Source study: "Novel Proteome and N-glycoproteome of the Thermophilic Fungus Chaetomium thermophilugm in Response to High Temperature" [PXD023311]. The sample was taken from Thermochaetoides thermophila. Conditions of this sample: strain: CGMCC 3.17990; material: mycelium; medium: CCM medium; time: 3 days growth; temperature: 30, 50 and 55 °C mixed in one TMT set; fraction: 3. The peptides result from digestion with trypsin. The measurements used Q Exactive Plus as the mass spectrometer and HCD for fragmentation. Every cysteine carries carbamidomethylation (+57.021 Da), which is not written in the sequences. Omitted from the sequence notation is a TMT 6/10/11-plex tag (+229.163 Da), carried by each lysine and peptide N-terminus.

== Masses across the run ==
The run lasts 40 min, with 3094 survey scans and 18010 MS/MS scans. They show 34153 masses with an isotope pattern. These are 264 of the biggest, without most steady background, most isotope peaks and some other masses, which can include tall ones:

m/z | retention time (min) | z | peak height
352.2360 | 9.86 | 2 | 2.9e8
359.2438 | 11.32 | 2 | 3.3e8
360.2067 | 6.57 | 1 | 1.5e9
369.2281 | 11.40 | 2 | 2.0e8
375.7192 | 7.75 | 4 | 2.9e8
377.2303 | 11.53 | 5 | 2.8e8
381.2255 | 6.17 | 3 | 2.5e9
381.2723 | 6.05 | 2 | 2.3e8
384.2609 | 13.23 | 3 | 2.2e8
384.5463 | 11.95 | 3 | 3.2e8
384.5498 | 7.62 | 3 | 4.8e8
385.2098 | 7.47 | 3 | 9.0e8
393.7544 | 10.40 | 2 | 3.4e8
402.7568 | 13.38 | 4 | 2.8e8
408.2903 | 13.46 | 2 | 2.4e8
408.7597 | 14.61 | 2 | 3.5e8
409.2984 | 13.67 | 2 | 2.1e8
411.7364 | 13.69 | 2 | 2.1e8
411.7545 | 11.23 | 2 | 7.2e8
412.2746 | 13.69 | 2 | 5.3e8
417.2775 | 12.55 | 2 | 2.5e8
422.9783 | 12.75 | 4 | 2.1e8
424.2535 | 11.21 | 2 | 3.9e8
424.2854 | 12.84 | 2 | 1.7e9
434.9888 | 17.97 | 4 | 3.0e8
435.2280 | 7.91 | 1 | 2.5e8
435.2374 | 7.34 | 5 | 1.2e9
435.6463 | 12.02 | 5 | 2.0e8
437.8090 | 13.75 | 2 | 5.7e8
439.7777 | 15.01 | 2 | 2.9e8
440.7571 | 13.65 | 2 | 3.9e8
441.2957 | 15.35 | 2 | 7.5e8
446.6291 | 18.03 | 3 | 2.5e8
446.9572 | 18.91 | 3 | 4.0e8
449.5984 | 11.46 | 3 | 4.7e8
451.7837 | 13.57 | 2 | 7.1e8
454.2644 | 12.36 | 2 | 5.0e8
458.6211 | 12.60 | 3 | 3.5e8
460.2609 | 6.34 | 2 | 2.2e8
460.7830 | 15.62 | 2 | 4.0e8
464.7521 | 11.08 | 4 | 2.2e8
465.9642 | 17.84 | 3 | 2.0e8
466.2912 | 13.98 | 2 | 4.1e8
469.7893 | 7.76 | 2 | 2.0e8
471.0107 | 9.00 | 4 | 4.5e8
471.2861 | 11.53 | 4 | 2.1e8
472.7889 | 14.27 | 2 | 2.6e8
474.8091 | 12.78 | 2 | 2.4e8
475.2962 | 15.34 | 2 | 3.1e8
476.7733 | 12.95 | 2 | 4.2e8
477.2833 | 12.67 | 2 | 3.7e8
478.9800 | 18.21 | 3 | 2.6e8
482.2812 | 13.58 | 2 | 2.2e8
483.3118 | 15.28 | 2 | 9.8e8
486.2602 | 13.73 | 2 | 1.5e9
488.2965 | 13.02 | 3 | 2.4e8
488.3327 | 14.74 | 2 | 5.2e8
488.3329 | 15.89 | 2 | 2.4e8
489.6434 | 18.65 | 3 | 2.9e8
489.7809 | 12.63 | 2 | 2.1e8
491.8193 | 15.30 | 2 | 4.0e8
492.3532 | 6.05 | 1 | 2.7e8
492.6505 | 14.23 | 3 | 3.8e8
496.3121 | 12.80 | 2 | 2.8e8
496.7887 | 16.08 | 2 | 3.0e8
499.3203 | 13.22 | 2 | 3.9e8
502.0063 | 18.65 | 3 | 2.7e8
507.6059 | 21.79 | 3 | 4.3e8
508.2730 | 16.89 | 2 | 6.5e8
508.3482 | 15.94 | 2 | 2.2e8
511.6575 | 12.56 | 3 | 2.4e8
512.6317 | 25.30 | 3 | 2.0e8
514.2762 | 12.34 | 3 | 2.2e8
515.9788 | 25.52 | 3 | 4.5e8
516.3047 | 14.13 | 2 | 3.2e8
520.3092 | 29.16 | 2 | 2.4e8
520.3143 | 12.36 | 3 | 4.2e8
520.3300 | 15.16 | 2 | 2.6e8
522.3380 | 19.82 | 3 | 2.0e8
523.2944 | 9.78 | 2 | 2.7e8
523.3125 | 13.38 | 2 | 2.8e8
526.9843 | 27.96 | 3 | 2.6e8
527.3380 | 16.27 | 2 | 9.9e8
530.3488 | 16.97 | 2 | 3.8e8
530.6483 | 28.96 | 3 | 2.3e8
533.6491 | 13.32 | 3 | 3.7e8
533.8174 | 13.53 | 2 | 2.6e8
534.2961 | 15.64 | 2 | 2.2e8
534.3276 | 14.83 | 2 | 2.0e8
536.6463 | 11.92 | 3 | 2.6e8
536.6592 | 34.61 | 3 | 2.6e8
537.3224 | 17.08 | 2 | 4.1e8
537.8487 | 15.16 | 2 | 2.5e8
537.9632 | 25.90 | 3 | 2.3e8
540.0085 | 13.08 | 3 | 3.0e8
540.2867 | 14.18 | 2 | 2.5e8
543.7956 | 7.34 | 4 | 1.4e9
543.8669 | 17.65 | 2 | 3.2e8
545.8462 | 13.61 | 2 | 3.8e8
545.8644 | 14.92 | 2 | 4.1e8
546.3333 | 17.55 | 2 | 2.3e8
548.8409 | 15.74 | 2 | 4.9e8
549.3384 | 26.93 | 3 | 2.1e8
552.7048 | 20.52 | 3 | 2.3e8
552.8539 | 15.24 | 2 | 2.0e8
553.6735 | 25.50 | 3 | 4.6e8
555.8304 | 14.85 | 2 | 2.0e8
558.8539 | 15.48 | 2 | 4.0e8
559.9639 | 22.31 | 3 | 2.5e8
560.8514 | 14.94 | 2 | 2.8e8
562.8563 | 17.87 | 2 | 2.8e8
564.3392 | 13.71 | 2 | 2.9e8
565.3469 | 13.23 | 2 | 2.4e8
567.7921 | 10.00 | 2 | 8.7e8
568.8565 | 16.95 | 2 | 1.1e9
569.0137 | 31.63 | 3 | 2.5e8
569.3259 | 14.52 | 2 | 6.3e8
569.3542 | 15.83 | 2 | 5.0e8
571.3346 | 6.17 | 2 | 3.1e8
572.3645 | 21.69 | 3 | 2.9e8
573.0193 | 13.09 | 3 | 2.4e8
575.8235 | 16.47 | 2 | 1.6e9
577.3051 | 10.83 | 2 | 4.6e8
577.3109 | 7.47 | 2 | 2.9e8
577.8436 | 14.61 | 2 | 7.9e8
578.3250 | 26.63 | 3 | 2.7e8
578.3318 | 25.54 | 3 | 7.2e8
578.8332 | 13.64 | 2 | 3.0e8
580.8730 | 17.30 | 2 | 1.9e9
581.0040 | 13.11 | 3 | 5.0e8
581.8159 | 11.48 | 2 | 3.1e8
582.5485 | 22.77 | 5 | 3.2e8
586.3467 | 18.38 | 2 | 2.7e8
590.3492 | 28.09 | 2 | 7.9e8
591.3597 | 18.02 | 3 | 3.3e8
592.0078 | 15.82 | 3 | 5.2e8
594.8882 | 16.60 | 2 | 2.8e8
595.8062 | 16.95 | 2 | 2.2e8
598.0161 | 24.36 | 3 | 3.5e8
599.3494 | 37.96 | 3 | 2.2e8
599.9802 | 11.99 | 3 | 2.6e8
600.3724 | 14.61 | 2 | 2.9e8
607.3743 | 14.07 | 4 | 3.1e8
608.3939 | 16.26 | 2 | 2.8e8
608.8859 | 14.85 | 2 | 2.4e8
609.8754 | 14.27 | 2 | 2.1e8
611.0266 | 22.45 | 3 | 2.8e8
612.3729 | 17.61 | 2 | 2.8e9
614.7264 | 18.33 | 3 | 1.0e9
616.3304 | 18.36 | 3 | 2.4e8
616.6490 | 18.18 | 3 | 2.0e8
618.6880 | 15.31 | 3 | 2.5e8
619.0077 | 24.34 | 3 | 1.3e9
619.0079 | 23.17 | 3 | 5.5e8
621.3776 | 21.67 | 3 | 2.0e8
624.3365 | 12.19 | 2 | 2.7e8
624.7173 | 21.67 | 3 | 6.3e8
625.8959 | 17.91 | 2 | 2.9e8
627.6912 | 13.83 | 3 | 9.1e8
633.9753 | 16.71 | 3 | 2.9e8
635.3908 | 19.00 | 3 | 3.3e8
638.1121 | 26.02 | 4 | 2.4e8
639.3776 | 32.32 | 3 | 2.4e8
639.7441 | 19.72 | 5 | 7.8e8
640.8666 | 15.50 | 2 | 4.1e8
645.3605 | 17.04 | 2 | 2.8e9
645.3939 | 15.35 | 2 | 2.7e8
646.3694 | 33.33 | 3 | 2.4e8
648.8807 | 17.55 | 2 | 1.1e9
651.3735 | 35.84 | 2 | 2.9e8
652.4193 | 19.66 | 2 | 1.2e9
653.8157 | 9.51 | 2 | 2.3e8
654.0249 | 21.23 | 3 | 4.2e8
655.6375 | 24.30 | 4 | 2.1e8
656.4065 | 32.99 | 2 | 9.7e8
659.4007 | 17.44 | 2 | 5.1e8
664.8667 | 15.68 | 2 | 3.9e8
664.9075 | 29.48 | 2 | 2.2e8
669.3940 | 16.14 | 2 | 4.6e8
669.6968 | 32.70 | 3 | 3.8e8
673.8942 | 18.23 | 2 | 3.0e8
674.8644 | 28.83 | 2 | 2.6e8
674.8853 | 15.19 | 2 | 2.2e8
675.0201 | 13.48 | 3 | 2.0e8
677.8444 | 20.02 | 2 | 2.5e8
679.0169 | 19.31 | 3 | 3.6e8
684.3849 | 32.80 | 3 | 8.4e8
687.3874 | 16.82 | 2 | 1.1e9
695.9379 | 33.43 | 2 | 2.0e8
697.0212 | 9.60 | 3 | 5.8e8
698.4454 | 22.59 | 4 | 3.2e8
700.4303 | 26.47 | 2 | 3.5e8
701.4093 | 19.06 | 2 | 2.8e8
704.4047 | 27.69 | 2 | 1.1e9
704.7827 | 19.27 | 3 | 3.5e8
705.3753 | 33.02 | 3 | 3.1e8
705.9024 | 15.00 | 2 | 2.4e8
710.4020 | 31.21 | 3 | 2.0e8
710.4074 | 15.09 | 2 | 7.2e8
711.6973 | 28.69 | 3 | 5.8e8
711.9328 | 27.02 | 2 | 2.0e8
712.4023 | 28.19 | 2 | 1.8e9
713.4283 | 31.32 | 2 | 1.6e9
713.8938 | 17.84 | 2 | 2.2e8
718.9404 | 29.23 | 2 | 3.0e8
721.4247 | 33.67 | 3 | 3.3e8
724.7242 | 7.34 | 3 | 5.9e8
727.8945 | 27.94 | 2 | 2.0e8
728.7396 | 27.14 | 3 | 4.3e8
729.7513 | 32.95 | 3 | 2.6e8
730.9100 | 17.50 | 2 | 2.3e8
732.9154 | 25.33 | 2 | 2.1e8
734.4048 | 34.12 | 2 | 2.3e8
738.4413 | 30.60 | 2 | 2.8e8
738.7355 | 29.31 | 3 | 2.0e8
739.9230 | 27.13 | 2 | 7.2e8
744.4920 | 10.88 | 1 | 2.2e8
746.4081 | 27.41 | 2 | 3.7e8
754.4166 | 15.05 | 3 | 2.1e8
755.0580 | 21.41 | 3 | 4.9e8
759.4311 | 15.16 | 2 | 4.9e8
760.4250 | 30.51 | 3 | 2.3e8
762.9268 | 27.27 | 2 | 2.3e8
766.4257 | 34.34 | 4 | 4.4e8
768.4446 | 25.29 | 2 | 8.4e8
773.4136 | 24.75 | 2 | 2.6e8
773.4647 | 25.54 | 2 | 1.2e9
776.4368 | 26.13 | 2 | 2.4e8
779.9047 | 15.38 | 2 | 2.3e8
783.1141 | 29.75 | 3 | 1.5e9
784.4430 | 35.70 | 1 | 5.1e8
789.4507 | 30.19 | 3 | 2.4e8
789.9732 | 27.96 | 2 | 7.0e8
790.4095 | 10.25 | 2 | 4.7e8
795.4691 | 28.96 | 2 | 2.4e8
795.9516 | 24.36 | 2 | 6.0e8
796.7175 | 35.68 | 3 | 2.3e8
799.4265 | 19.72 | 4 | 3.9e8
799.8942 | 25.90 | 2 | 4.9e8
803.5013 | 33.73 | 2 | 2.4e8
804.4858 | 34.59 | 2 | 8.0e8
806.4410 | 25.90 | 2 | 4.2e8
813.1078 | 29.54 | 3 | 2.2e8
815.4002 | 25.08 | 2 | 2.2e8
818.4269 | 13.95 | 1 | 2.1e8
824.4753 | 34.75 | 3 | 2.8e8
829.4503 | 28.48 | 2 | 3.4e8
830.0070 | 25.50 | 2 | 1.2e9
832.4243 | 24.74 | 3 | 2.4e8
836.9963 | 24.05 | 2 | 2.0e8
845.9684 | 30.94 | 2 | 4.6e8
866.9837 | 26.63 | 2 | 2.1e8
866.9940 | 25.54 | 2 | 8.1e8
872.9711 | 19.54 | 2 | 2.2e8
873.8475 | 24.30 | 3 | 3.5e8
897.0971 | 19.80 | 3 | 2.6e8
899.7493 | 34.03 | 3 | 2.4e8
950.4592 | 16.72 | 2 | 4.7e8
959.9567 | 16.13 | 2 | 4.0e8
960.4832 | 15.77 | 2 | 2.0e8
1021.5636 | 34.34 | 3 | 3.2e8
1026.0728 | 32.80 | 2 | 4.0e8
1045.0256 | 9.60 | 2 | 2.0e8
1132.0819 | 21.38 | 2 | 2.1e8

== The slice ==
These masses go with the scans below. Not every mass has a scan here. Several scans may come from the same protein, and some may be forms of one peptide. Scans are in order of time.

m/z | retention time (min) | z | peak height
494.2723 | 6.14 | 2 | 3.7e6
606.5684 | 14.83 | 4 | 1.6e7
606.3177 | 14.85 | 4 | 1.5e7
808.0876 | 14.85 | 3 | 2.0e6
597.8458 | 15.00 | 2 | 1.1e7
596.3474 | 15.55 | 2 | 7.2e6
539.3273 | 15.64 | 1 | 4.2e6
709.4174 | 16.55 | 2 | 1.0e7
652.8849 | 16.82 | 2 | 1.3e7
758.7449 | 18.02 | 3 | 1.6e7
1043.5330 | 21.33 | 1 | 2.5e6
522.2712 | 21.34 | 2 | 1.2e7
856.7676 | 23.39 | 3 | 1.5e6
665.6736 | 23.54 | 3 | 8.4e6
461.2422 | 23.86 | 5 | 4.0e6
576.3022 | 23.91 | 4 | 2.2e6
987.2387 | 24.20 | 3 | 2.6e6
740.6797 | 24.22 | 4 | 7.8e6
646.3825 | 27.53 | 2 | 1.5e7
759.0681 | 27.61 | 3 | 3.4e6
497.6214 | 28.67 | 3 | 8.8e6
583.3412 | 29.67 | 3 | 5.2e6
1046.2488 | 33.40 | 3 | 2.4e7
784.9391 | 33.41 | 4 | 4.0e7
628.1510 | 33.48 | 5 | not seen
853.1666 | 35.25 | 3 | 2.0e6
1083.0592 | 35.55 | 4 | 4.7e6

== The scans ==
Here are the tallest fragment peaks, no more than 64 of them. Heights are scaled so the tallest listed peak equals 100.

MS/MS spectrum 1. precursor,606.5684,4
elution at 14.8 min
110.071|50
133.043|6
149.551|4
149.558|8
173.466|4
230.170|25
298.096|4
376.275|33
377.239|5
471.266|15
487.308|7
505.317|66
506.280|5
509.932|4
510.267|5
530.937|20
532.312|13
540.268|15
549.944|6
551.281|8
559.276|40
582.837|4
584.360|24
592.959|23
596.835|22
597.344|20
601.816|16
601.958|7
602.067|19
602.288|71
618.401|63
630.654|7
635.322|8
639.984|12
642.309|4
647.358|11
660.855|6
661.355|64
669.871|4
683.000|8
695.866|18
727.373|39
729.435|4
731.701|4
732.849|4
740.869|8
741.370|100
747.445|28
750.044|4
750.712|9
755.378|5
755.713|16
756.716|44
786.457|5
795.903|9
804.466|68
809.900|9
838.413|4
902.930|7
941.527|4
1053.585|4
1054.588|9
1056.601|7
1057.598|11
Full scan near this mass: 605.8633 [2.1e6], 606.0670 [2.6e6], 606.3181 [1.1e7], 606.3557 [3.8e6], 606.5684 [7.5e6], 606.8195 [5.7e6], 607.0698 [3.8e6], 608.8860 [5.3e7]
Assignments: 741.37 is b8^2, 602.29 is b11^3, 804.47 is y5, 505.32 is y2, 661.36 is b7^2, 618.40 is y3, 110.07 is imm(H), 559.28 is b10^3, 376.28 is y1, 747.45 is y4, 230.17 is whole tag, 596.84 is b6^2, 602.07 is prec-NH3^4, 601.82 is prec-H2O^4, 540.27 is b9^3, 471.27 is y6^2, 532.31 is b5^2, 639.98 is b12^3, 809.90 is b9^2, 551.28 is y7^2, 635.32 is b3, 683.00 is b13^3, 902.93 is b11^2, 487.31 is y2-H2O, 133.04 is imm(C(cam)), 786.46 is y5-H2O, 377.24 is b1, 506.28 is b2, 732.85 is b8-NH3^2, 729.44 is y4-H2O, 838.41 is b10^2, 298.10 is int CH, 941.53 is y6
Top hit: FEEAKEECHGEIEK with an M+1 precursor
Confidence: almost certain
From: Serine-type endopeptidase-like protein (CTHT_0008160, G0RZZ4, Chaetomium thermophilum)

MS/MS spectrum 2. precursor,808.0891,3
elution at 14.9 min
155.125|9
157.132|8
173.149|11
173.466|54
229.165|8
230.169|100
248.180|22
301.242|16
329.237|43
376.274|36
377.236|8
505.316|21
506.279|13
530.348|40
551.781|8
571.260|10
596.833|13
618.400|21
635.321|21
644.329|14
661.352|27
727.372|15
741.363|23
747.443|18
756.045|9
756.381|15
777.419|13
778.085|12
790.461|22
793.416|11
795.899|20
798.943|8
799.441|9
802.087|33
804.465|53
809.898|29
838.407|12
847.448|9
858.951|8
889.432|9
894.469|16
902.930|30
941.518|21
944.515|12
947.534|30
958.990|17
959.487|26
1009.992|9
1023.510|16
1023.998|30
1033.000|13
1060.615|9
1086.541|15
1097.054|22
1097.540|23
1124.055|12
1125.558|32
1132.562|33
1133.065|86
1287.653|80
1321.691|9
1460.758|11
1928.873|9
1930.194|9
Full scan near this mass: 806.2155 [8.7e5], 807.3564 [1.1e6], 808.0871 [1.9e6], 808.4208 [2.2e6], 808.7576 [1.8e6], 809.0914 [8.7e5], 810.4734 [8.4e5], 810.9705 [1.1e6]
Assignments: 230.17 is whole tag, 804.47 is y5, 376.27 is y1, 802.09 is prec-H2O^3, 1024.00 is b13^2, 902.93 is b11^2, 809.90 is b9^2, 661.35 is b7^2, 959.49 is y12^2 isotope, 741.36 is b8^2, 618.40 is y3, 635.32 is b3, 941.52 is y6, 505.32 is y2, 747.44 is y4, 958.99 is y12^2, 1023.51 is y13^2, 894.47 is y11^2, 596.83 is b6^2, 506.28 is b2, 838.41 is b10^2, 1321.69 is b7, 858.95 is y10^2, 377.24 is b1
Top hit: FEEAKEECHGEIEK
Confidence: almost certain
From: Serine-type endopeptidase-like protein (CTHT_0008160, G0RZZ4, Chaetomium thermophilum)

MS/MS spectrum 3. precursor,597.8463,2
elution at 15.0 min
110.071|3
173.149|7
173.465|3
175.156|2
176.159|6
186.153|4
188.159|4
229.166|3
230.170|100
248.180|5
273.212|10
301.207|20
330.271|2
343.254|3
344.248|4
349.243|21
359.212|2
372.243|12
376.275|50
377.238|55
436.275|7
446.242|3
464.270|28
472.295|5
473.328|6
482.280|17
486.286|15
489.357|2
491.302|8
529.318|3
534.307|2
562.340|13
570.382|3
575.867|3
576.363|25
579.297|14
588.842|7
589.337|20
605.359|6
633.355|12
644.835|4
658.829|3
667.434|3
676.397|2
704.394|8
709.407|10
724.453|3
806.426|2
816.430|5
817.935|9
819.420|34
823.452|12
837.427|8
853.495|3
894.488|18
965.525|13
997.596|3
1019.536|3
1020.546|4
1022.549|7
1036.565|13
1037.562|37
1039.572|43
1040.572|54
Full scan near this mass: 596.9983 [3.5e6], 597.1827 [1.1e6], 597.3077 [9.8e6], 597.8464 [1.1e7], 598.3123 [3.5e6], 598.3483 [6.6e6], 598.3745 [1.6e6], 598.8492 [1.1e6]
Assignments: 230.17 is whole tag, 376.28 is y1, 819.42 is b6, 301.21 is b1, 589.34 is prec-NH3^2, 894.49 is y6, 486.29 is b3, 562.34 is y3, 633.36 is b4, 372.24 is b2, 823.45 is y5, 273.21 is a1, 709.41 is y4, 491.30 is y2, 704.39 is b5, 588.84 is prec-H2O^2, 605.36 is a4, 344.25 is a2, 676.40 is a5, 806.43 is y5-NH3
Top hit: AANFADK
Confidence: almost certain
From: Cation-transporting ATPase-like protein (CTHT_0032200, G0S4Z4, Chaetomium thermophilum)

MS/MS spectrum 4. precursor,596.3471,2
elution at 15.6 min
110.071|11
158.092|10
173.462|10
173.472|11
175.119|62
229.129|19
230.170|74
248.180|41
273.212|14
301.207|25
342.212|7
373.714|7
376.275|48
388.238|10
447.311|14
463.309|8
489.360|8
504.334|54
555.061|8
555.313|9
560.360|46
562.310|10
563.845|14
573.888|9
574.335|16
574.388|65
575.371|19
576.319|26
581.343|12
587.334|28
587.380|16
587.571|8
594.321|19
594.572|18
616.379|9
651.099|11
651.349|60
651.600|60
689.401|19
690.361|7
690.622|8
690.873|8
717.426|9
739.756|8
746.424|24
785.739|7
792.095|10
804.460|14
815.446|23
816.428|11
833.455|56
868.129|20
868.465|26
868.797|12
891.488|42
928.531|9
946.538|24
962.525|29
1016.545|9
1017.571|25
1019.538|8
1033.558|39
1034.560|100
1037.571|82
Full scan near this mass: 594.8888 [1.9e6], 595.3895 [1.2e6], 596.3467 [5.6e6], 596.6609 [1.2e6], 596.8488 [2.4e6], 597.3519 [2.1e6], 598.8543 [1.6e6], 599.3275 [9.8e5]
Assignments: 230.17 is whole tag, 175.12 is y1, 833.46 is b7, 891.49 is y9, 576.32 is b4, 301.21 is b1, 1017.57 is b9, 946.54 is b8, 746.42 is b6, 815.45 is b7-H2O, 229.13 is y2-NH3, 689.40 is b5, 273.21 is a1, 804.46 is y8, 388.24 is b2, 158.09 is y1-NH3, 717.43 is y7, 616.38 is y6, 928.53 is b8-H2O, 342.21 is y3-NH3
Top hit: ASSTLGSLAR
Confidence: almost certain
From: GPI transamidase component PIG-S-like protein (CTHT_0047690, G0SAT3, Chaetomium thermophilum)

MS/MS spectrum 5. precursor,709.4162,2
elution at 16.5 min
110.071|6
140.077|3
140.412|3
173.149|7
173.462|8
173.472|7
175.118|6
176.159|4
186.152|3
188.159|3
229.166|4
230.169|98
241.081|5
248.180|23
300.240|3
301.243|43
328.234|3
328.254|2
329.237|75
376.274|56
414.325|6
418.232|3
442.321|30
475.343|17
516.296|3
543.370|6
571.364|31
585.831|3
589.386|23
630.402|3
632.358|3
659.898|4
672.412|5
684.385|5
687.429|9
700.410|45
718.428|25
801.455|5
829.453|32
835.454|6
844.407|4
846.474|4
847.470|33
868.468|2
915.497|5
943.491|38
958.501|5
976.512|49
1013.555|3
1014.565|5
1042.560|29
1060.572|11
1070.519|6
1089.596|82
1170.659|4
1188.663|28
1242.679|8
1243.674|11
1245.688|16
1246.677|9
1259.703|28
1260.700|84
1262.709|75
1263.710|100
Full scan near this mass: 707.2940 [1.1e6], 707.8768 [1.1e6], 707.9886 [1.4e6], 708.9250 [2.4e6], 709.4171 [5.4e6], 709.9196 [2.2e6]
Assignments: 230.17 is whole tag, 1089.60 is y7, 329.24 is b1, 376.27 is y1, 976.51 is y6, 700.41 is b4, 301.24 is a1, 943.49 is b6, 847.47 is y5, 829.45 is b5, 571.36 is b3, 442.32 is b2, 1042.56 is b7, 718.43 is y4, 589.39 is y3, 475.34 is y2, 543.37 is a3, 414.33 is a2, 672.41 is a4, 801.46 is a5, 915.50 is a6, 958.50 is y6-H2O, 1014.57 is a7
Top hit: VIEEENVK
Confidence: almost certain
From: Replication factor C subunit 3 (CTHT_0000720, G0RYV6, Chaetomium thermophilum)

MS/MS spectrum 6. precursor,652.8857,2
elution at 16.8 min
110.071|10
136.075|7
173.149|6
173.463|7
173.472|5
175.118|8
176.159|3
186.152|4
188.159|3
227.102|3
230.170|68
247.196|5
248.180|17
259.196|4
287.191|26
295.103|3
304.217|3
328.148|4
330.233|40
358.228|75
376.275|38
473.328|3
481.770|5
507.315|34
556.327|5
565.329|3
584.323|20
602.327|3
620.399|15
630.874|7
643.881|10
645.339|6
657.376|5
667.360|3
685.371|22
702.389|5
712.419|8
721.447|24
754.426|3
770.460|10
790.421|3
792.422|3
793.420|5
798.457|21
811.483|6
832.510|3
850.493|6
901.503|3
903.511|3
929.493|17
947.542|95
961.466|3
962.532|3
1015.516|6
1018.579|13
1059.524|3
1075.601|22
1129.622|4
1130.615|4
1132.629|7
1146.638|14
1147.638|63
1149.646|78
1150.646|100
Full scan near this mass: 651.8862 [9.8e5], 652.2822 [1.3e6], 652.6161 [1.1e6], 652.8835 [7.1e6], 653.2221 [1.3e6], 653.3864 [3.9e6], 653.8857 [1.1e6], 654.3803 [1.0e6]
Assignments: 947.54 is y6, 358.23 is b2, 230.17 is whole tag, 330.23 is a2, 376.28 is y1, 507.32 is y2, 287.19 is b1, 721.45 is y4, 685.37 is b5, 798.46 is b6, 584.32 is b4, 929.49 is b7, 620.40 is y3, 1018.58 is y7, 643.88 is prec-H2O^2, 770.46 is a6, 850.49 is y5, 657.38 is a5, 556.33 is a4, 259.20 is a1, 328.15 is int PET, 901.50 is a7, 227.10 is int PE, 667.36 is b5-H2O
Top hit: GAPETIMK
Confidence: almost certain
From: Cation-transporting ATPase-like protein (CTHT_0032200, G0S4Z4, Chaetomium thermophilum)

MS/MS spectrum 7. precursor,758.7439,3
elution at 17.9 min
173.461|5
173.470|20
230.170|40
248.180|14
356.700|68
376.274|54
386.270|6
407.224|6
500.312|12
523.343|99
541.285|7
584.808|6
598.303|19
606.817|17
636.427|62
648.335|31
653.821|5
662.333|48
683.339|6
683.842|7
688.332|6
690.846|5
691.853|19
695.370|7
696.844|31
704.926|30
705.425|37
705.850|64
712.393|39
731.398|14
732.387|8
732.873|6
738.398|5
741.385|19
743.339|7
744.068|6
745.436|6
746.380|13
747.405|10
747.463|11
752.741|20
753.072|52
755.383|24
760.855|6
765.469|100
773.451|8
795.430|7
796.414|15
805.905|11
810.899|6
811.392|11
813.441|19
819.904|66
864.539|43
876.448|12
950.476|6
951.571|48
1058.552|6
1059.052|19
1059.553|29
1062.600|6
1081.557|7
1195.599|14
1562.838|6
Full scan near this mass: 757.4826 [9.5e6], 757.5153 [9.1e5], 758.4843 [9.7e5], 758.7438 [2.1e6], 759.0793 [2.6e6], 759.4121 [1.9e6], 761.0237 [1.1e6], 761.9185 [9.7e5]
Assignments: 765.47 is y4, 523.34 is y2, 356.70 is b4^2, 819.90 is b14^2, 705.85 is b12^2, 636.43 is y3, 376.27 is y1, 753.07 is prec-NH3^3, 951.57 is y6, 662.33 is b11^2, 864.54 is y5, 230.17 is whole tag, 712.39 is b4, 696.84 is b12-H2O^2, 755.38 is b13^2, 752.74 is prec-H2O^3, 598.30 is b10^2, 813.44 is b5, 796.41 is b5-NH3, 731.40 is y12^2, 1195.60 is b10, 746.38 is b13-H2O^2, 500.31 is b2, 876.45 is b15^2, 811.39 is b14-NH3^2, 747.46 is y4-H2O, 1081.56 is b9, 695.37 is b4-NH3, 541.29 is b9^2, 795.43 is b5-H2O, 407.22 is b5^2, 1062.60 is y7-NH3, 1562.84 is y13, 386.27 is b1, 810.90 is b14-H2O^2, 653.82 is b11-NH3^2
Top hit: RNPDTPGGGNQSVEIFK
Confidence: almost certain
From: Uncharacterized protein (CTHT_0026480, G0S6J9, Chaetomium thermophilum)

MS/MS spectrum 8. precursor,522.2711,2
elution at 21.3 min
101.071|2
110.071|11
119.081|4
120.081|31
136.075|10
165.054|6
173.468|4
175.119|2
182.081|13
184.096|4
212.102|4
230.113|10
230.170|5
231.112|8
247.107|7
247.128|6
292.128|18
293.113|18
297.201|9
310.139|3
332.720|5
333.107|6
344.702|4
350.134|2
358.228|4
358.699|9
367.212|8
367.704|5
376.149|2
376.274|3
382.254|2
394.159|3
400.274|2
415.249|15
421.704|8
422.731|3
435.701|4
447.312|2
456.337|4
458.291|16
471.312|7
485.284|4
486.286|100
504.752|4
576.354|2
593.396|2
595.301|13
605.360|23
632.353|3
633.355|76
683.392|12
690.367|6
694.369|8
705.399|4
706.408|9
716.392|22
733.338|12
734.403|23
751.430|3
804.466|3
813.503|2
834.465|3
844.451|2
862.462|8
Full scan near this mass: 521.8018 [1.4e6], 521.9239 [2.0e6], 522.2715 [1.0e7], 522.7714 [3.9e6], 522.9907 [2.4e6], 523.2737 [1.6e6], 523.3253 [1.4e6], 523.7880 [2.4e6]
Assignments: 486.29 is b4, 633.36 is b5, 120.08 is imm(F), 605.36 is a5, 734.40 is b6, 716.39 is b6-H2O, 293.11 is y2-NH3, 292.13 is y2-H2O, 458.29 is a4, 415.25 is b3, 182.08 is y1, 230.11 is int TQ, 136.08 is imm(Y), 706.41 is a6, 862.46 is b7, 230.17 is whole tag, 358.23 is b2, 212.10 is int TQ-H2O, 310.14 is y2, 834.47 is a7, 394.16 is y3-NH3, 101.07 is imm(Q), 844.45 is b7-H2O
Top hit: GAGAFTQY
Confidence: almost certain
From: Peptidyl-tRNA hydrolase-like protein (CTHT_0015900, G0S241, Chaetomium thermophilum)

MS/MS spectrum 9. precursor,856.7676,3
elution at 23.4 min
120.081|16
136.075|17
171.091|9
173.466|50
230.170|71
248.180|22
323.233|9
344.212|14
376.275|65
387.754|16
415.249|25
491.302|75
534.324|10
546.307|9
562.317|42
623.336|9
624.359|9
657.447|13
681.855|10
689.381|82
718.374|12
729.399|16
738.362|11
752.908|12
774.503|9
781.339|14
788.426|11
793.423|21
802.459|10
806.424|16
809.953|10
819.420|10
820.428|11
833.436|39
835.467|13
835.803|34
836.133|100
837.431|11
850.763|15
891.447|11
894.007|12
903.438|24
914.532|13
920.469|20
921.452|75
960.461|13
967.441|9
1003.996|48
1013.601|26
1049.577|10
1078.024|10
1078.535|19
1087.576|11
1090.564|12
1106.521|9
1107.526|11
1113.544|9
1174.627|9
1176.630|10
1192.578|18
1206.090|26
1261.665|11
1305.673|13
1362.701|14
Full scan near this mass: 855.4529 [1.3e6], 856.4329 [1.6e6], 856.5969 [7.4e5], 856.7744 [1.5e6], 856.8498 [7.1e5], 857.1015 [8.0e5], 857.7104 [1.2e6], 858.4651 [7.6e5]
Assignments: 230.17 is whole tag, 376.28 is y1, 1004.00 is y16^2, 562.32 is b3, 833.44 is y13^2, 415.25 is b2, 903.44 is b6, 120.08 is imm(F), 387.75 is y4^2, 850.76 is prec-H2O^3, 344.21 is b1, 1362.70 is y10, 1305.67 is y9, 960.46 is b7, 1107.53 is b8, 681.86 is y10^2, 534.32 is a3, 1176.63 is y8, 323.23 is y3^2, 774.50 is y4
Top hit: NAFPEDGFVGEESADELRK
Confidence: almost certain
From: Uncharacterized protein (CTHT_0007660, G0RYR8, Chaetomium thermophilum)

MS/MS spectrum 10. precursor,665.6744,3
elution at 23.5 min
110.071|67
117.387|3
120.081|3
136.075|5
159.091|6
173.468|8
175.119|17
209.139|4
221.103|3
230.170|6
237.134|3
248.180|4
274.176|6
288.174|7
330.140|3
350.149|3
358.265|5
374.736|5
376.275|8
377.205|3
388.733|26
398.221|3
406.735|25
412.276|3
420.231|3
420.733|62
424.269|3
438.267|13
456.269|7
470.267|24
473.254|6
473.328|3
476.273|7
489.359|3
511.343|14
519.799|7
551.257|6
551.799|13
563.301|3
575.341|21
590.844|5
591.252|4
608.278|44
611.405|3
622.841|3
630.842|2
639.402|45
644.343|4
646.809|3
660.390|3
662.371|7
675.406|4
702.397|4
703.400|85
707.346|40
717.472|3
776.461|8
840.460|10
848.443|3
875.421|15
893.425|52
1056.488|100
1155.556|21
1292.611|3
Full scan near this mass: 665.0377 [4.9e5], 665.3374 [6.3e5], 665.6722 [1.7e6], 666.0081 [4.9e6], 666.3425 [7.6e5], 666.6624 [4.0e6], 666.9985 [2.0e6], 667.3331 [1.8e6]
Assignments: 1056.49 is y9, 703.40 is b4, 110.07 is imm(H), 420.73 is b5^2, 893.43 is y8, 639.40 is b4-CH4SO, 608.28 is y6, 707.35 is y7, 470.27 is b6^2, 1155.56 is y10, 575.34 is b3, 175.12 is y1, 875.42 is y8-H2O, 511.34 is b3-CH4SO, 551.80 is b7^2, 840.46 is b5, 776.46 is b5-CH4SO, 476.27 is b2, 230.17 is whole tag, 159.09 is imm(W), 551.26 is y5, 136.08 is imm(Y), 209.14 is int HV-CO, 591.25 is y6-NH3, 644.34 is prec-CH4SO^3, 675.41 is a4, 412.28 is b2-CH4SO, 120.08 is imm(F), 237.13 is int HV, 1292.61 is y11, 646.81 is y11^2, 330.14 is y3-NH3, 377.21 is b1, 350.15 is int YW
Top hit: M(+15.99)VVQHVYWVGGFGDR
Confidence: almost certain
From: CREG-like beta-barrel domain-containing protein (CTHT_0012700, G0S185, Chaetomium thermophilum)

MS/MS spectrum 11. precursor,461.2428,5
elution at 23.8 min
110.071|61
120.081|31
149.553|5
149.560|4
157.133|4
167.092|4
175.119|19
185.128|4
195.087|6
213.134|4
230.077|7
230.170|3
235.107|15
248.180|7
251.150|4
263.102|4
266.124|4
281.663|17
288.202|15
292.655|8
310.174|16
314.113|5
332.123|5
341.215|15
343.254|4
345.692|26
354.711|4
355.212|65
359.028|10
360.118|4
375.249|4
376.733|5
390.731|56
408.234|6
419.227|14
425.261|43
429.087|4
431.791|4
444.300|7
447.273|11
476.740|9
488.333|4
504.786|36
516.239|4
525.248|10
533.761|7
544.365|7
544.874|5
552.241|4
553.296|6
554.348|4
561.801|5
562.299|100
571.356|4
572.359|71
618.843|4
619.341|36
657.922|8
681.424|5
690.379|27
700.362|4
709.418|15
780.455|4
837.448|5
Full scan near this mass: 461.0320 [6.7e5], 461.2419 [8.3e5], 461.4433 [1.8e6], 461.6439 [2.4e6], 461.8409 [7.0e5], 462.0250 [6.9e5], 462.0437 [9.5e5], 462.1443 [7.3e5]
Assignments: 562.30 is b8^2, 572.36 is b3, 355.21 is b4^2, 110.07 is imm(H), 390.73 is b5^2, 425.26 is y3, 619.34 is y5, 504.79 is b7^2, 120.08 is imm(F), 690.38 is y6, 345.69 is y6^2, 175.12 is y1, 281.66 is y4^2, 310.17 is y5^2, 235.11 is int DF-CO, 288.20 is y2, 709.42 is b4, 419.23 is y7^2, 447.27 is b6^2, 525.25 is y9-NH3^2, 476.74 is y8^2, 444.30 is b2, 544.37 is a3, 230.08 is int ND, 533.76 is y9^2, 408.23 is y3-NH3, 195.09 is int GH, 553.30 is b8-H2O^2, 837.45 is y7, 681.42 is a4, 263.10 is int DF, 167.09 is int GH-CO, 780.46 is b5, 618.84 is b9^2, 343.25 is b1, 554.35 is b3-H2O, 185.13 is int AL, 251.15 is int HL, 266.12 is int QH, 213.13 is y3^2, 157.13 is int AL-CO, 230.17 is whole tag
Top hit: LTQHALDDLNDFAGHHLR
Confidence: almost certain
From: GPI transamidase component PIG-S-like protein (CTHT_0047690, G0SAT3, Chaetomium thermophilum)

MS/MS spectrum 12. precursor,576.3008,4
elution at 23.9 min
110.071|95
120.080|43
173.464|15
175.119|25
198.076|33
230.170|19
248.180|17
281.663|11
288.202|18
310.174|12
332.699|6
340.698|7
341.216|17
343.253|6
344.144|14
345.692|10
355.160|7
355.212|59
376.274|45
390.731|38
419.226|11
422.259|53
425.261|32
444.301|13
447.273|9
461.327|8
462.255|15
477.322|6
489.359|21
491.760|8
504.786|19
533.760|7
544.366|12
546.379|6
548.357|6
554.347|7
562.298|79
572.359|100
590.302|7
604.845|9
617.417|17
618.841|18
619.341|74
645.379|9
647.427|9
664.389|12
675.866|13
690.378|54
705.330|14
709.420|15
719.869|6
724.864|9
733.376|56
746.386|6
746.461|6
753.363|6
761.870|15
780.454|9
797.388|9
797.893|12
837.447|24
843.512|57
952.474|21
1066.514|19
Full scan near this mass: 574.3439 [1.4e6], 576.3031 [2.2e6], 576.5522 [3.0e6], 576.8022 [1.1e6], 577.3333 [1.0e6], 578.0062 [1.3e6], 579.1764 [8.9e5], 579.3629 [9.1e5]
Same neutral mass as scan 11, at another charge and at about the same time. The peaks in common include that scan's y4^2, y5, y5^2, y6, y6^2, y7, y7^2 and y9^2.
Assignments: 572.36 is b3, 110.07 is imm(H), 562.30 is b8^2, 619.34 is y5, 355.21 is b4^2, 733.38 is b11^2, 690.38 is y6, 120.08 is imm(F), 390.73 is b5^2, 425.26 is y3, 175.12 is y1, 837.45 is y7, 952.47 is y8, 1066.51 is y9, 504.79 is b7^2, 230.17 is whole tag, 288.20 is y2, 618.84 is b9^2, 709.42 is b4, 761.87 is y13^2, 705.33 is y12^2, 344.14 is int LDD, 675.87 is b10^2, 444.30 is b2, 797.89 is y14^2 isotope, 310.17 is y5^2, 544.37 is a3, 281.66 is y4^2, 419.23 is y7^2, 345.69 is y6^2, 724.86 is b11-NH3^2, 447.27 is b6^2, 797.39 is y14^2, 780.45 is b5, 590.30 is y10^2, 533.76 is y9^2, 554.35 is b3-H2O, 753.36 is y13-NH3^2, 343.25 is b1
Top hit: LTQHALDDLNDFAGHHLR
Confidence: almost certain
From: GPI transamidase component PIG-S-like protein (CTHT_0047690, G0SAT3, Chaetomium thermophilum)

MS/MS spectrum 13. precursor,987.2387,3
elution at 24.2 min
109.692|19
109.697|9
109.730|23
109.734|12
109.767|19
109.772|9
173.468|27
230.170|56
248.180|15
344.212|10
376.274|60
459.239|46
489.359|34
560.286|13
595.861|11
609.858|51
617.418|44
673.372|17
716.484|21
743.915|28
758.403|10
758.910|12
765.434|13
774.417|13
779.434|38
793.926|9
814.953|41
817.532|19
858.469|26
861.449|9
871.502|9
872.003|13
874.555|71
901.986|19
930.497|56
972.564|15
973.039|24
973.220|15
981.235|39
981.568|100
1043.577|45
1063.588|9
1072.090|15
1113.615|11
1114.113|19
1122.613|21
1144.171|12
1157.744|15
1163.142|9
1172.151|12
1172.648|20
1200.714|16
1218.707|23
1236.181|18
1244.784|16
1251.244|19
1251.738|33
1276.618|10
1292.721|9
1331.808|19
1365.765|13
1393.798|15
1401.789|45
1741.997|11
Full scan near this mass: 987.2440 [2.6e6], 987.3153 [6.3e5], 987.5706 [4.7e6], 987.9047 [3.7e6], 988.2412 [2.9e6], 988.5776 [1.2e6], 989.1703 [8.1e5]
Assignments: 981.57 is prec-NH3^3, 874.56 is y6, 376.27 is y1, 230.17 is whole tag, 930.50 is b15^2, 609.86 is b7^2, 459.24 is b2, 1043.58 is b17^2, 617.42 is y3, 814.95 is b12^2, 981.24 is prec-H2O^3, 779.43 is b11^2, 489.36 is y2, 1251.74 is y21^2 isotope, 743.92 is b10^2, 858.47 is b13^2, 1218.71 is b7, 1122.61 is b19^2, 716.48 is y4, 1172.65 is b20^2 isotope, 817.53 is y5, 1331.81 is y11, 901.99 is b14^2, 1114.11 is b19-H2O^2 isotope, 1251.24 is y21^2, 1236.18 is b21^2, 673.37 is b4, 1200.71 is y20^2, 1244.78 is y10, 1072.09 is b18^2, 1157.74 is y9, 872.00 is y16^2 isotope, 560.29 is b3, 774.42 is b5, 1144.17 is y19^2, 1172.15 is b20^2, 1742.00 is y16, 1113.62 is b19-H2O^2, 344.21 is b1, 871.50 is y16^2, 861.45 is b6, 1292.72 is b22^2, 1163.14 is b20-H2O^2
Top hit: NDTLTSKPGNAASSGILGTVQIK
Confidence: almost certain
From: Cation-transporting ATPase-like protein (CTHT_0032200, G0S4Z4, Chaetomium thermophilum)

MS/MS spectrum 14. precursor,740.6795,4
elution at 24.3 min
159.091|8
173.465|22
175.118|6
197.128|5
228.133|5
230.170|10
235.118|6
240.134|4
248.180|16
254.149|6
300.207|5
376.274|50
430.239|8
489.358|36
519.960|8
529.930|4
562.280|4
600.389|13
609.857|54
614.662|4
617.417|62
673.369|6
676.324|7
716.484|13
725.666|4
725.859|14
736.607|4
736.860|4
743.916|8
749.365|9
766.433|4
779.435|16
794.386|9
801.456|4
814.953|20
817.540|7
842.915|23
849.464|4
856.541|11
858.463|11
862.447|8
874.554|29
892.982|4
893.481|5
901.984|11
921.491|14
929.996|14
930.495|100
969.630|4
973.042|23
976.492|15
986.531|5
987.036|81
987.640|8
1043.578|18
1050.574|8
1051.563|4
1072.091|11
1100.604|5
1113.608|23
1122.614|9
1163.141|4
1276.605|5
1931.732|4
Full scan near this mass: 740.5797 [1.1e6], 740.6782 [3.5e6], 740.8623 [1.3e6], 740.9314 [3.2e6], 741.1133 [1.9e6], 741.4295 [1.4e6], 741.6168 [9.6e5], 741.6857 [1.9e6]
Same neutral mass as scan 13, in a different charge state and at about the same time. Shared peaks include that scan's b18^2, b19^2, y1, y2, y3, y4, y5 and y6.
Assignments: 930.50 is b15^2, 987.04 is b16^2, 617.42 is y3, 609.86 is b7^2, 376.27 is y1, 489.36 is y2, 874.55 is y6, 1113.61 is b19-H2O^2, 814.95 is b12^2, 1043.58 is b17^2, 779.44 is b11^2, 921.49 is b15-H2O^2, 716.48 is y4, 600.39 is y3-NH3, 1072.09 is b18^2, 901.98 is b14^2, 858.46 is b13^2, 856.54 is y6-H2O, 230.17 is whole tag, 1122.61 is b19^2, 743.92 is b10^2, 987.64 is y7, 817.54 is y5, 673.37 is b4, 228.13 is int VQ, 893.48 is b14-H2O^2 isotope, 969.63 is y7-H2O, 849.46 is b13-H2O^2, 1163.14 is b20-H2O^2, 892.98 is b14-H2O^2
Top hit: NDTLTSKPGNAASSGILGTVQIK
Confidence: almost certain
From: Cation-transporting ATPase-like protein (CTHT_0032200, G0S4Z4, Chaetomium thermophilum)

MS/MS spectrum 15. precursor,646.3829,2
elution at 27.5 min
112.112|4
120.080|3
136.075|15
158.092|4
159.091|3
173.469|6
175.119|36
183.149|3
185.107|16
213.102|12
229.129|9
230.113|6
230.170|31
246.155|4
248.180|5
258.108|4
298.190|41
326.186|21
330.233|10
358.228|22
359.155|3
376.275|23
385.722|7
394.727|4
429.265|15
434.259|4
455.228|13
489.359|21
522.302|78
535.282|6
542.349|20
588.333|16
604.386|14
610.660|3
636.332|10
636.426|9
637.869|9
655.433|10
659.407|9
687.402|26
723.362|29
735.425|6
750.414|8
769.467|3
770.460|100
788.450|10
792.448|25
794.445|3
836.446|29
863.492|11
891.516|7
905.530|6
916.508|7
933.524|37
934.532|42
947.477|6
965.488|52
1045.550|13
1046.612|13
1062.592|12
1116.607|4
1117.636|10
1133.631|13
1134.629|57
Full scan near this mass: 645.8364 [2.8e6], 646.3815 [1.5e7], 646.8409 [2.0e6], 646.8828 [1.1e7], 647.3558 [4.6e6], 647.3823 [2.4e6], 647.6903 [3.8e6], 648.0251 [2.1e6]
Assignments: 770.46 is b5, 522.30 is y4, 934.53 is y8, 933.52 is b6, 175.12 is y1, 230.17 is whole tag, 358.23 is b1, 542.35 is b3, 429.27 is b2, 136.08 is imm(Y), 1046.61 is b7, 863.49 is y7, 330.23 is a1, 1117.64 is b8, 655.43 is b4, 637.87 is prec-NH3^2, 229.13 is y2-NH3, 750.41 is y6, 905.53 is a6, 246.16 is y2, 158.09 is y1-NH3
Top hit: QALLDYIAR
Confidence: almost certain
From: Exportin-T (CTHT_0070330, G0SHK4, Chaetomium thermophilum)

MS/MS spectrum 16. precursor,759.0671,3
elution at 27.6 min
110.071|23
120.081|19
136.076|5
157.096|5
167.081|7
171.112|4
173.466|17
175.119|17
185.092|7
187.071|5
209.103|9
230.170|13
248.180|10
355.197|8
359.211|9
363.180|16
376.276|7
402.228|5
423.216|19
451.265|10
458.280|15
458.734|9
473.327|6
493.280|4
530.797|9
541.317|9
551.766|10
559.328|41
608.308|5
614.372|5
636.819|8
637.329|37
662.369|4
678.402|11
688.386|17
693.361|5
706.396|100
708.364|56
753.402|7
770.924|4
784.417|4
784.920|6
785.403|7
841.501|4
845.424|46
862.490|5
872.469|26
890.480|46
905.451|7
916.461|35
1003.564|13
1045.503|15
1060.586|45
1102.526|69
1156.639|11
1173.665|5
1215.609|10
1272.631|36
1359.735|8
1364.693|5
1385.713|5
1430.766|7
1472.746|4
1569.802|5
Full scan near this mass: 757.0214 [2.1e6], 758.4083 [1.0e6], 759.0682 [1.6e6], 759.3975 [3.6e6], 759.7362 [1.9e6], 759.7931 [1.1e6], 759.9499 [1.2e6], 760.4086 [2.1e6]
Assignments: 706.40 is b4, 1102.53 is y10, 708.36 is y6, 890.48 is b6, 845.42 is y7, 1060.59 is b8, 559.33 is b3, 637.33 is y5, 1272.63 is y12, 916.46 is y8, 872.47 is b6-H2O, 110.07 is imm(H), 423.22 is y7^2, 120.08 is imm(F), 175.12 is y1, 688.39 is b4-H2O, 458.28 is b2, 1045.50 is y9, 230.17 is whole tag, 1003.56 is b7, 678.40 is a4, 1215.61 is y11, 451.27 is y3, 551.77 is y10^2, 209.10 is int AH, 541.32 is b3-H2O, 359.21 is b1, 458.73 is y8^2, 355.20 is int PSLG, 636.82 is y12^2, 1359.74 is b11, 1430.77 is b12, 785.40 is y15^2, 167.08 is int PS-H2O, 185.09 is int PS, 784.92 is b13^2 isotope, 1173.67 is b9, 608.31 is y11^2, 1385.71 is y13, 862.49 is a6, 187.07 is int GE, 136.08 is imm(Y), 693.36 is y13^2, 157.10 is int PS-CO, 1569.80 is y15, 1472.75 is y14, 784.42 is b13^2, 171.11 is int LG
Top hit: EVTFPSLGLGEAHAGEYLR
Confidence: almost certain
From: Exportin-T (CTHT_0070330, G0SHK4, Chaetomium thermophilum)
Looks chimeric with: GVLDNIVTDGMR [z=2] - 363.18 is y3, 614.37 is b4, 841.50 is b6, 905.45 is y8, 1156.64 is b9

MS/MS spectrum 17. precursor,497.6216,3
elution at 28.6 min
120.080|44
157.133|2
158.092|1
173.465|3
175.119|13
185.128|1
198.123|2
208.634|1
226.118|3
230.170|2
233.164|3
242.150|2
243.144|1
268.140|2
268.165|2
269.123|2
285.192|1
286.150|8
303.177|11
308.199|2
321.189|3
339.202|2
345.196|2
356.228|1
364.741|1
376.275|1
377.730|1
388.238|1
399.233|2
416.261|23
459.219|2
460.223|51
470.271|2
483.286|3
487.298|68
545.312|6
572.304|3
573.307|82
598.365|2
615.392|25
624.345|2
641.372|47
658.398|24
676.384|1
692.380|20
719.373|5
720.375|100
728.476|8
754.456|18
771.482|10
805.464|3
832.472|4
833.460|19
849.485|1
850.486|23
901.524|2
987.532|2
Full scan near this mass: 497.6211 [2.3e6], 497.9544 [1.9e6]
Assignments: no ion series assigned
Top hit: no reliable match

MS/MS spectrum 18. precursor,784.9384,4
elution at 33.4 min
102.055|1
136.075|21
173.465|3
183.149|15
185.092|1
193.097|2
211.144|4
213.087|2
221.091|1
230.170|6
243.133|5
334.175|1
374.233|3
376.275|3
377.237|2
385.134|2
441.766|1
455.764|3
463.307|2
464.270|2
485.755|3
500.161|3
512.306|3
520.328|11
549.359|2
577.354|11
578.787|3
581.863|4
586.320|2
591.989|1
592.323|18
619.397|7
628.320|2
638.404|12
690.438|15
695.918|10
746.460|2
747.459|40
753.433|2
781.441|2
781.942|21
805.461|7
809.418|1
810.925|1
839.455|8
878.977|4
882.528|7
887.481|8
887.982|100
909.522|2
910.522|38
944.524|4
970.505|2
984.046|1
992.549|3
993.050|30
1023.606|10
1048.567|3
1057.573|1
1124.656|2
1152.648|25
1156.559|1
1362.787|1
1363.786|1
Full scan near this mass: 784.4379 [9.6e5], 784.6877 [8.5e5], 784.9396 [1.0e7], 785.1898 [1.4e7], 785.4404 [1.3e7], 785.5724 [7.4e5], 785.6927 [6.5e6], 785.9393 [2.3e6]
Assignments: 887.98 is y13^2, 747.46 is b5, 910.52 is b6, 993.05 is y15^2, 1152.65 is b8, 136.08 is imm(Y), 781.94 is y11^2, 592.32 is y13^3, 183.15 is int PI-CO, 690.44 is b4, 638.40 is y8^2, 520.33 is y3, 577.35 is b3, 1023.61 is b7, 695.92 is y9^2, 839.46 is y12^2, 805.46 is y6, 882.53 is a6, 619.40 is y4, 230.17 is whole tag, 243.13 is int LE, 581.86 is y7^2, 878.98 is y13-H2O^2, 944.52 is y14^2, 211.14 is int PI, 1048.57 is y16-H2O^2, 376.28 is y1, 500.16 is int PDGDD, 464.27 is b2, 213.09 is int PD, 463.31 is y2, 193.10 is int GY-CO, 385.13 is int PDGD, 549.36 is a3, 1124.66 is a8, 753.43 is y10^2, 377.24 is b1, 1057.57 is y16^2, 185.09 is int PD-CO, 984.05 is y15-H2O^2, 334.18 is int IGY, 1363.79 is b10 isotope, 102.06 is imm(E), 221.09 is int GY, 1362.79 is b10
Top hit: FSLIGYLEPIPDGDDLKGEVGSK
Confidence: almost certain
From: CREG-like beta-barrel domain-containing protein (CTHT_0012700, G0S185, Chaetomium thermophilum)

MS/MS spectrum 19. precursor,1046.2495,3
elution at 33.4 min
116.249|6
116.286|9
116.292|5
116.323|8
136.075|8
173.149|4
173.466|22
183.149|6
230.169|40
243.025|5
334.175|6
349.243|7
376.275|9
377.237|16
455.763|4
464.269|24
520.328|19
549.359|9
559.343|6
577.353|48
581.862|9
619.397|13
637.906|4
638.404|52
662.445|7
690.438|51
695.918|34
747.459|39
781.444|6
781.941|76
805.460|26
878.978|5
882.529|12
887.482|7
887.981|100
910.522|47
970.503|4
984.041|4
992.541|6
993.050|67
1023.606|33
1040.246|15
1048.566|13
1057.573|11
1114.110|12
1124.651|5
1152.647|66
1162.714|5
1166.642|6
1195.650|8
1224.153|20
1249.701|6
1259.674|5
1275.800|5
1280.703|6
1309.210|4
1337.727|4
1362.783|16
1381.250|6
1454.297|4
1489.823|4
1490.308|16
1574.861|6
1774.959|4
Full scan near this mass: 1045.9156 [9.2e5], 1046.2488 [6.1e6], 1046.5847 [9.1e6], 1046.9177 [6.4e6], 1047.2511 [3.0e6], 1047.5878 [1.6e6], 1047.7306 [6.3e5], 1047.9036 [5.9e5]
The same neutral mass as scan 18, at another charge and at about the same time. The peaks in common include scan 18's y6, y7^2, y8^2, y9^2, y11^2, y13^2, y15^2 and y16^2.
Assignments: 887.98 is y13^2, 781.94 is y11^2, 993.05 is y15^2, 1152.65 is b8, 638.40 is y8^2, 690.44 is b4, 577.35 is b3, 910.52 is b6, 230.17 is whole tag, 747.46 is b5, 695.92 is y9^2, 1023.61 is b7, 805.46 is y6, 464.27 is b2, 1224.15 is y19^2, 520.33 is y3, 377.24 is b1, 1362.78 is b10, 1040.25 is prec-H2O^3, 1048.57 is y16-H2O^2, 619.40 is y4, 882.53 is a6, 1114.11 is y17^2, 1057.57 is y16^2, 549.36 is a3, 376.28 is y1, 581.86 is y7^2, 136.08 is imm(Y), 1195.65 is y18^2, 349.24 is a1, 662.45 is a4, 1166.64 is b17^2, 559.34 is b3-H2O, 1280.70 is y20^2, 1574.86 is b12, 334.18 is int IGY, 1249.70 is b9, 1162.71 is y7, 1259.67 is b19^2, 1275.80 is y8, 1124.65 is a8, 878.98 is y13-H2O^2, 1774.96 is y13, 1337.73 is b21^2, 984.04 is y15-H2O^2, 1309.21 is b20^2
Top hit: FSLIGYLEPIPDGDDLKGEVGSK
Confidence: almost certain
From: CREG-like beta-barrel domain-containing protein (CTHT_0012700, G0S185, Chaetomium thermophilum)

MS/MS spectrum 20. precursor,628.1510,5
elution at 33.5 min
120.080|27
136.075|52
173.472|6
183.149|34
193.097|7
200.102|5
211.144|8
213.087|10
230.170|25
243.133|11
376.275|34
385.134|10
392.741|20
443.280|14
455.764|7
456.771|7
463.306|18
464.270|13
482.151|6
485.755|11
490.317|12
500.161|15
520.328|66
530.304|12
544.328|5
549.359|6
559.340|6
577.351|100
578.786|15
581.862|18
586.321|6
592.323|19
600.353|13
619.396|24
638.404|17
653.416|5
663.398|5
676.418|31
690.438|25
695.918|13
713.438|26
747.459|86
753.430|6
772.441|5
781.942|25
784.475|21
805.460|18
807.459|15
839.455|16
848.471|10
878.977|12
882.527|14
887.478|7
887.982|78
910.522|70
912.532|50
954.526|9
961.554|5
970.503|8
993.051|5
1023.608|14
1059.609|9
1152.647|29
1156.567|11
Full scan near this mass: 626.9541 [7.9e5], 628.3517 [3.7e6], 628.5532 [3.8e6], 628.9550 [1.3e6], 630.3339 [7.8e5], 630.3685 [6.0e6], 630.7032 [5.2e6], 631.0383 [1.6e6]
The same neutral mass as scan 18, in a different charge state and at about the same time. The peaks in common include that scan's y8^2, y9^2, y10^2, y11^2, y12^2, y13^2, y13^3 and y15^2.
Assignments: 577.35 is b3, 747.46 is b5, 887.98 is y13^2, 910.52 is b6, 520.33 is y3, 136.08 is imm(Y), 183.15 is int PI-CO, 376.28 is y1, 1152.65 is b8, 120.08 is imm(F), 781.94 is y11^2, 230.17 is whole tag, 690.44 is b4, 619.40 is y4, 592.32 is y13^3, 581.86 is y7^2, 463.31 is y2, 805.46 is y6, 638.40 is y8^2, 839.46 is y12^2, 500.16 is int PDGDD, 882.53 is a6, 1023.61 is b7, 464.27 is b2, 695.92 is y9^2, 878.98 is y13-H2O^2, 243.13 is int LE, 213.09 is int PD, 385.13 is int PDGD, 211.14 is int PI, 753.43 is y10^2, 559.34 is b3-H2O, 549.36 is a3, 993.05 is y15^2, 544.33 is int KGE
Top hit: FSLIGYLEPIPDGDDLKGEVGSK
Confidence: almost certain
From: CREG-like beta-barrel domain-containing protein (CTHT_0012700, G0S185, Chaetomium thermophilum)

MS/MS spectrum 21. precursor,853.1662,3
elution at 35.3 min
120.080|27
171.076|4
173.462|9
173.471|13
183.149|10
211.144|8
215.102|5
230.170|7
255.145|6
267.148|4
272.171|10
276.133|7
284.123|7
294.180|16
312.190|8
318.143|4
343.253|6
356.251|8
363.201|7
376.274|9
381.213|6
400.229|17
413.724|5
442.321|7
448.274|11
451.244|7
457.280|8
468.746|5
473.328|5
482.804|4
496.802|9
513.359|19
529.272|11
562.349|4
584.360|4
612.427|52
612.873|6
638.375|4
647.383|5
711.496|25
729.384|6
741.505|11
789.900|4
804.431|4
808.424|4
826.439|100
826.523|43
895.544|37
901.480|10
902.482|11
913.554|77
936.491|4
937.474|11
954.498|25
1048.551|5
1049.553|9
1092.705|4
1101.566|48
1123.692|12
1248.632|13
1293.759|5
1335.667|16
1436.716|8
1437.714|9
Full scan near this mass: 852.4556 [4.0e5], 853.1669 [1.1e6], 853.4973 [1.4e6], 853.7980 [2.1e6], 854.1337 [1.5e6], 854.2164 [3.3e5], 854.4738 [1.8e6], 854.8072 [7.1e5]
Assignments: 120.08 is imm(F), 902.48 is y6 isotope, 741.51 is b5, 901.48 is y6, 376.27 is y1, 451.24 is y6^2, 230.17 is whole tag, 343.25 is b1, 1048.55 is y7, 804.43 is y5
Top hit: ILALTPIGTISTVFPPDESK
Confidence: about even
From: CREG-like beta-barrel domain-containing protein (CTHT_0012700, G0S185, Chaetomium thermophilum), if the peptide is right

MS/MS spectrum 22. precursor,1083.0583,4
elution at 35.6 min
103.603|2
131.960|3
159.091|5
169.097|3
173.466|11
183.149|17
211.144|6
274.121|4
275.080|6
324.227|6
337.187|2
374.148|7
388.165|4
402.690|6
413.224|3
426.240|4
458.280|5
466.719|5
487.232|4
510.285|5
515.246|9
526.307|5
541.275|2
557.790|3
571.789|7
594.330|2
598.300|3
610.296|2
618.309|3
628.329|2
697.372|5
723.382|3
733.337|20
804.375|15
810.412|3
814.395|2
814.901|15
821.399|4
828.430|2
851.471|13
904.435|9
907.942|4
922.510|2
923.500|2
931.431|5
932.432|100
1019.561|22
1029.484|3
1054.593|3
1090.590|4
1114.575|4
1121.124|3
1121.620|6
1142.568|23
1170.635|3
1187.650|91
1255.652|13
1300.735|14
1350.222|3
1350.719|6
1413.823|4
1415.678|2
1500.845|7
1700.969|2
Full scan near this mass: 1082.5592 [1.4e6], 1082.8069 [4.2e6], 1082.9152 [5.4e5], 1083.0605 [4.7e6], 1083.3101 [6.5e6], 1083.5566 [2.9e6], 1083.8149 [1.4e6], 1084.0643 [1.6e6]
Assignments: 932.43 is b6, 1187.65 is y11, 1142.57 is b8, 1019.56 is y9, 733.34 is b4, 183.15 is int PI-CO, 804.38 is b5, 1300.74 is y12, 1255.65 is b9, 851.47 is y7, 904.44 is a6, 1500.85 is y14, 374.15 is int CNV, 211.14 is int PI, 275.08 is int CN, 1121.62 is y21^2 isotope, 1350.72 is y25^2 isotope, 324.23 is int PIL, 159.09 is imm(W), 510.29 is y9^2, 458.28 is b2, 697.37 is int PILCNV, 526.31 is y4, 388.17 is int LCN, 1090.59 is y10, 487.23 is int LCNV, 426.24 is y7^2, 274.12 is int LC, 1413.82 is y13, 1114.58 is a8, 598.30 is int PILCN, 1121.12 is y21^2, 169.10 is int PA, 413.22 is y3, 1350.22 is y25^2, 618.31 is b3, 1170.64 is y11-NH3, 1029.48 is b7, 1700.97 is y16, 541.28 is int PGSLW, 1415.68 is b10, 594.33 is y11^2, 337.19 is int PAPA, 922.51 is y8
Top hit: LDCDAQPILCNVWSANPGSLWSLSLLPAPAPVEIHTR with an M+2 precursor
Confidence: highly likely
Alternative assignments: LDCDAQPILCNVWSAN(+0.98)PGSLWSLSLLPAPAPVEIHTR with an M+1 precursor (less likely)
From: Peptidyl-tRNA hydrolase-like protein (CTHT_0015900, G0S241, Chaetomium thermophilum)

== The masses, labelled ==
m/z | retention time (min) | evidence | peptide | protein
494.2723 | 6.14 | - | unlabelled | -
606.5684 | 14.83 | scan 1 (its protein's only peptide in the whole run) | FEEAKEECHGEIEK with an M+1 precursor | Serine-type endopeptidase-like protein (G0RZZ4) (rests on one peptide)
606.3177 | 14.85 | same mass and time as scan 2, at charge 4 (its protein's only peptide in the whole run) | FEEAKEECHGEIEK | Serine-type endopeptidase-like protein (G0RZZ4) (rests on one peptide)
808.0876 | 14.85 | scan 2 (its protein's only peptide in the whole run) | FEEAKEECHGEIEK | Serine-type endopeptidase-like protein (G0RZZ4) (rests on one peptide)
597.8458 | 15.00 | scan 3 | AANFADK | Cation-transporting ATPase-like protein (G0S4Z4)
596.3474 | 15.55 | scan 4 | ASSTLGSLAR | GPI transamidase component PIG-S-like protein (G0SAT3)
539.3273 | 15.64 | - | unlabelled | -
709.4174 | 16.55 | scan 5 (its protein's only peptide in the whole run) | VIEEENVK | Replication factor C subunit 3 (G0RYV6) (rests on one peptide)
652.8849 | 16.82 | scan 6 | GAPETIMK | Cation-transporting ATPase-like protein (G0S4Z4)
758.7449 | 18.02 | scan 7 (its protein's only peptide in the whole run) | RNPDTPGGGNQSVEIFK | Uncharacterized protein (G0S6J9) (rests on one peptide)
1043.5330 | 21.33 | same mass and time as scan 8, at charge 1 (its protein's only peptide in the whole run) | GAGAFTQY | Peptidyl-tRNA hydrolase-like protein (G0S241) (rests on one peptide)
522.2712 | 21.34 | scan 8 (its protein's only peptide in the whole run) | GAGAFTQY | Peptidyl-tRNA hydrolase-like protein (G0S241) (rests on one peptide)
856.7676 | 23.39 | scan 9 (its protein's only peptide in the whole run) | NAFPEDGFVGEESADELRK | Uncharacterized protein (G0RYR8) (rests on one peptide)
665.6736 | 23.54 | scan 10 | M(+15.99)VVQHVYWVGGFGDR | CREG-like beta-barrel domain-containing protein (G0S185)
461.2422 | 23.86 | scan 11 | LTQHALDDLNDFAGHHLR | GPI transamidase component PIG-S-like protein (G0SAT3)
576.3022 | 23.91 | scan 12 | LTQHALDDLNDFAGHHLR | GPI transamidase component PIG-S-like protein (G0SAT3)
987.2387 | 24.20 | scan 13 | NDTLTSKPGNAASSGILGTVQIK | Cation-transporting ATPase-like protein (G0S4Z4)
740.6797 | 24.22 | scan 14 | NDTLTSKPGNAASSGILGTVQIK | Cation-transporting ATPase-like protein (G0S4Z4)
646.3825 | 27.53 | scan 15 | QALLDYIAR | Exportin-T (G0SHK4)
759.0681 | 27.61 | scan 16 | EVTFPSLGLGEAHAGEYLR | Exportin-T (G0SHK4)
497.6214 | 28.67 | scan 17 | unlabelled | -
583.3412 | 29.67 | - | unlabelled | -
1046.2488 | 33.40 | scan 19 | FSLIGYLEPIPDGDDLKGEVGSK | CREG-like beta-barrel domain-containing protein (G0S185)
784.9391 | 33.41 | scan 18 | FSLIGYLEPIPDGDDLKGEVGSK | CREG-like beta-barrel domain-containing protein (G0S185)
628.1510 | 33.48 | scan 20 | FSLIGYLEPIPDGDDLKGEVGSK | CREG-like beta-barrel domain-containing protein (G0S185)
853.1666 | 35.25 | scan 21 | ILALTPIGTISTVFPPDESK (uncertain) | CREG-like beta-barrel domain-containing protein (G0S185), if the peptide is right
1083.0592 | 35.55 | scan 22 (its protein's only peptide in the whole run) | LDCDAQPILCNVWSANPGSLWSLSLLPAPAPVEIHTR with an M+2 precursor | Peptidyl-tRNA hydrolase-like protein (G0S241) (rests on one peptide)

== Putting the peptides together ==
- Scans 3, 6, 13 and 14: 3 peptides of Cation-transporting ATPase-like protein (CTHT_0032200, G0S4Z4, Chaetomium thermophilum). These scans cover residues 585-607, 645-652 and 987-993 of its 1328 residues.
- Scans 4, 11 and 12: 2 peptides of GPI transamidase component PIG-S-like protein (CTHT_0047690, G0SAT3, Chaetomium thermophilum). These scans cover residues 148-165 and 464-473 of its 578 residues.
- Scans 8 and 22: 2 peptides of Peptidyl-tRNA hydrolase-like protein (CTHT_0015900, G0S241, Chaetomium thermophilum). These scans cover residues 43-50 and 172-208 of its 319 residues.
- Scans 10, 18, 19 and 20: 2 peptides of CREG-like beta-barrel domain-containing protein (CTHT_0012700, G0S185, Chaetomium thermophilum). These scans cover residues 203-225 and 254-268 of its 319 residues. Scan 21 may belong here too.
- Scans 15 and 16: 2 peptides of Exportin-T (CTHT_0070330, G0SHK4, Chaetomium thermophilum). These scans cover residues 83-91 and 1010-1028 of its 1054 residues.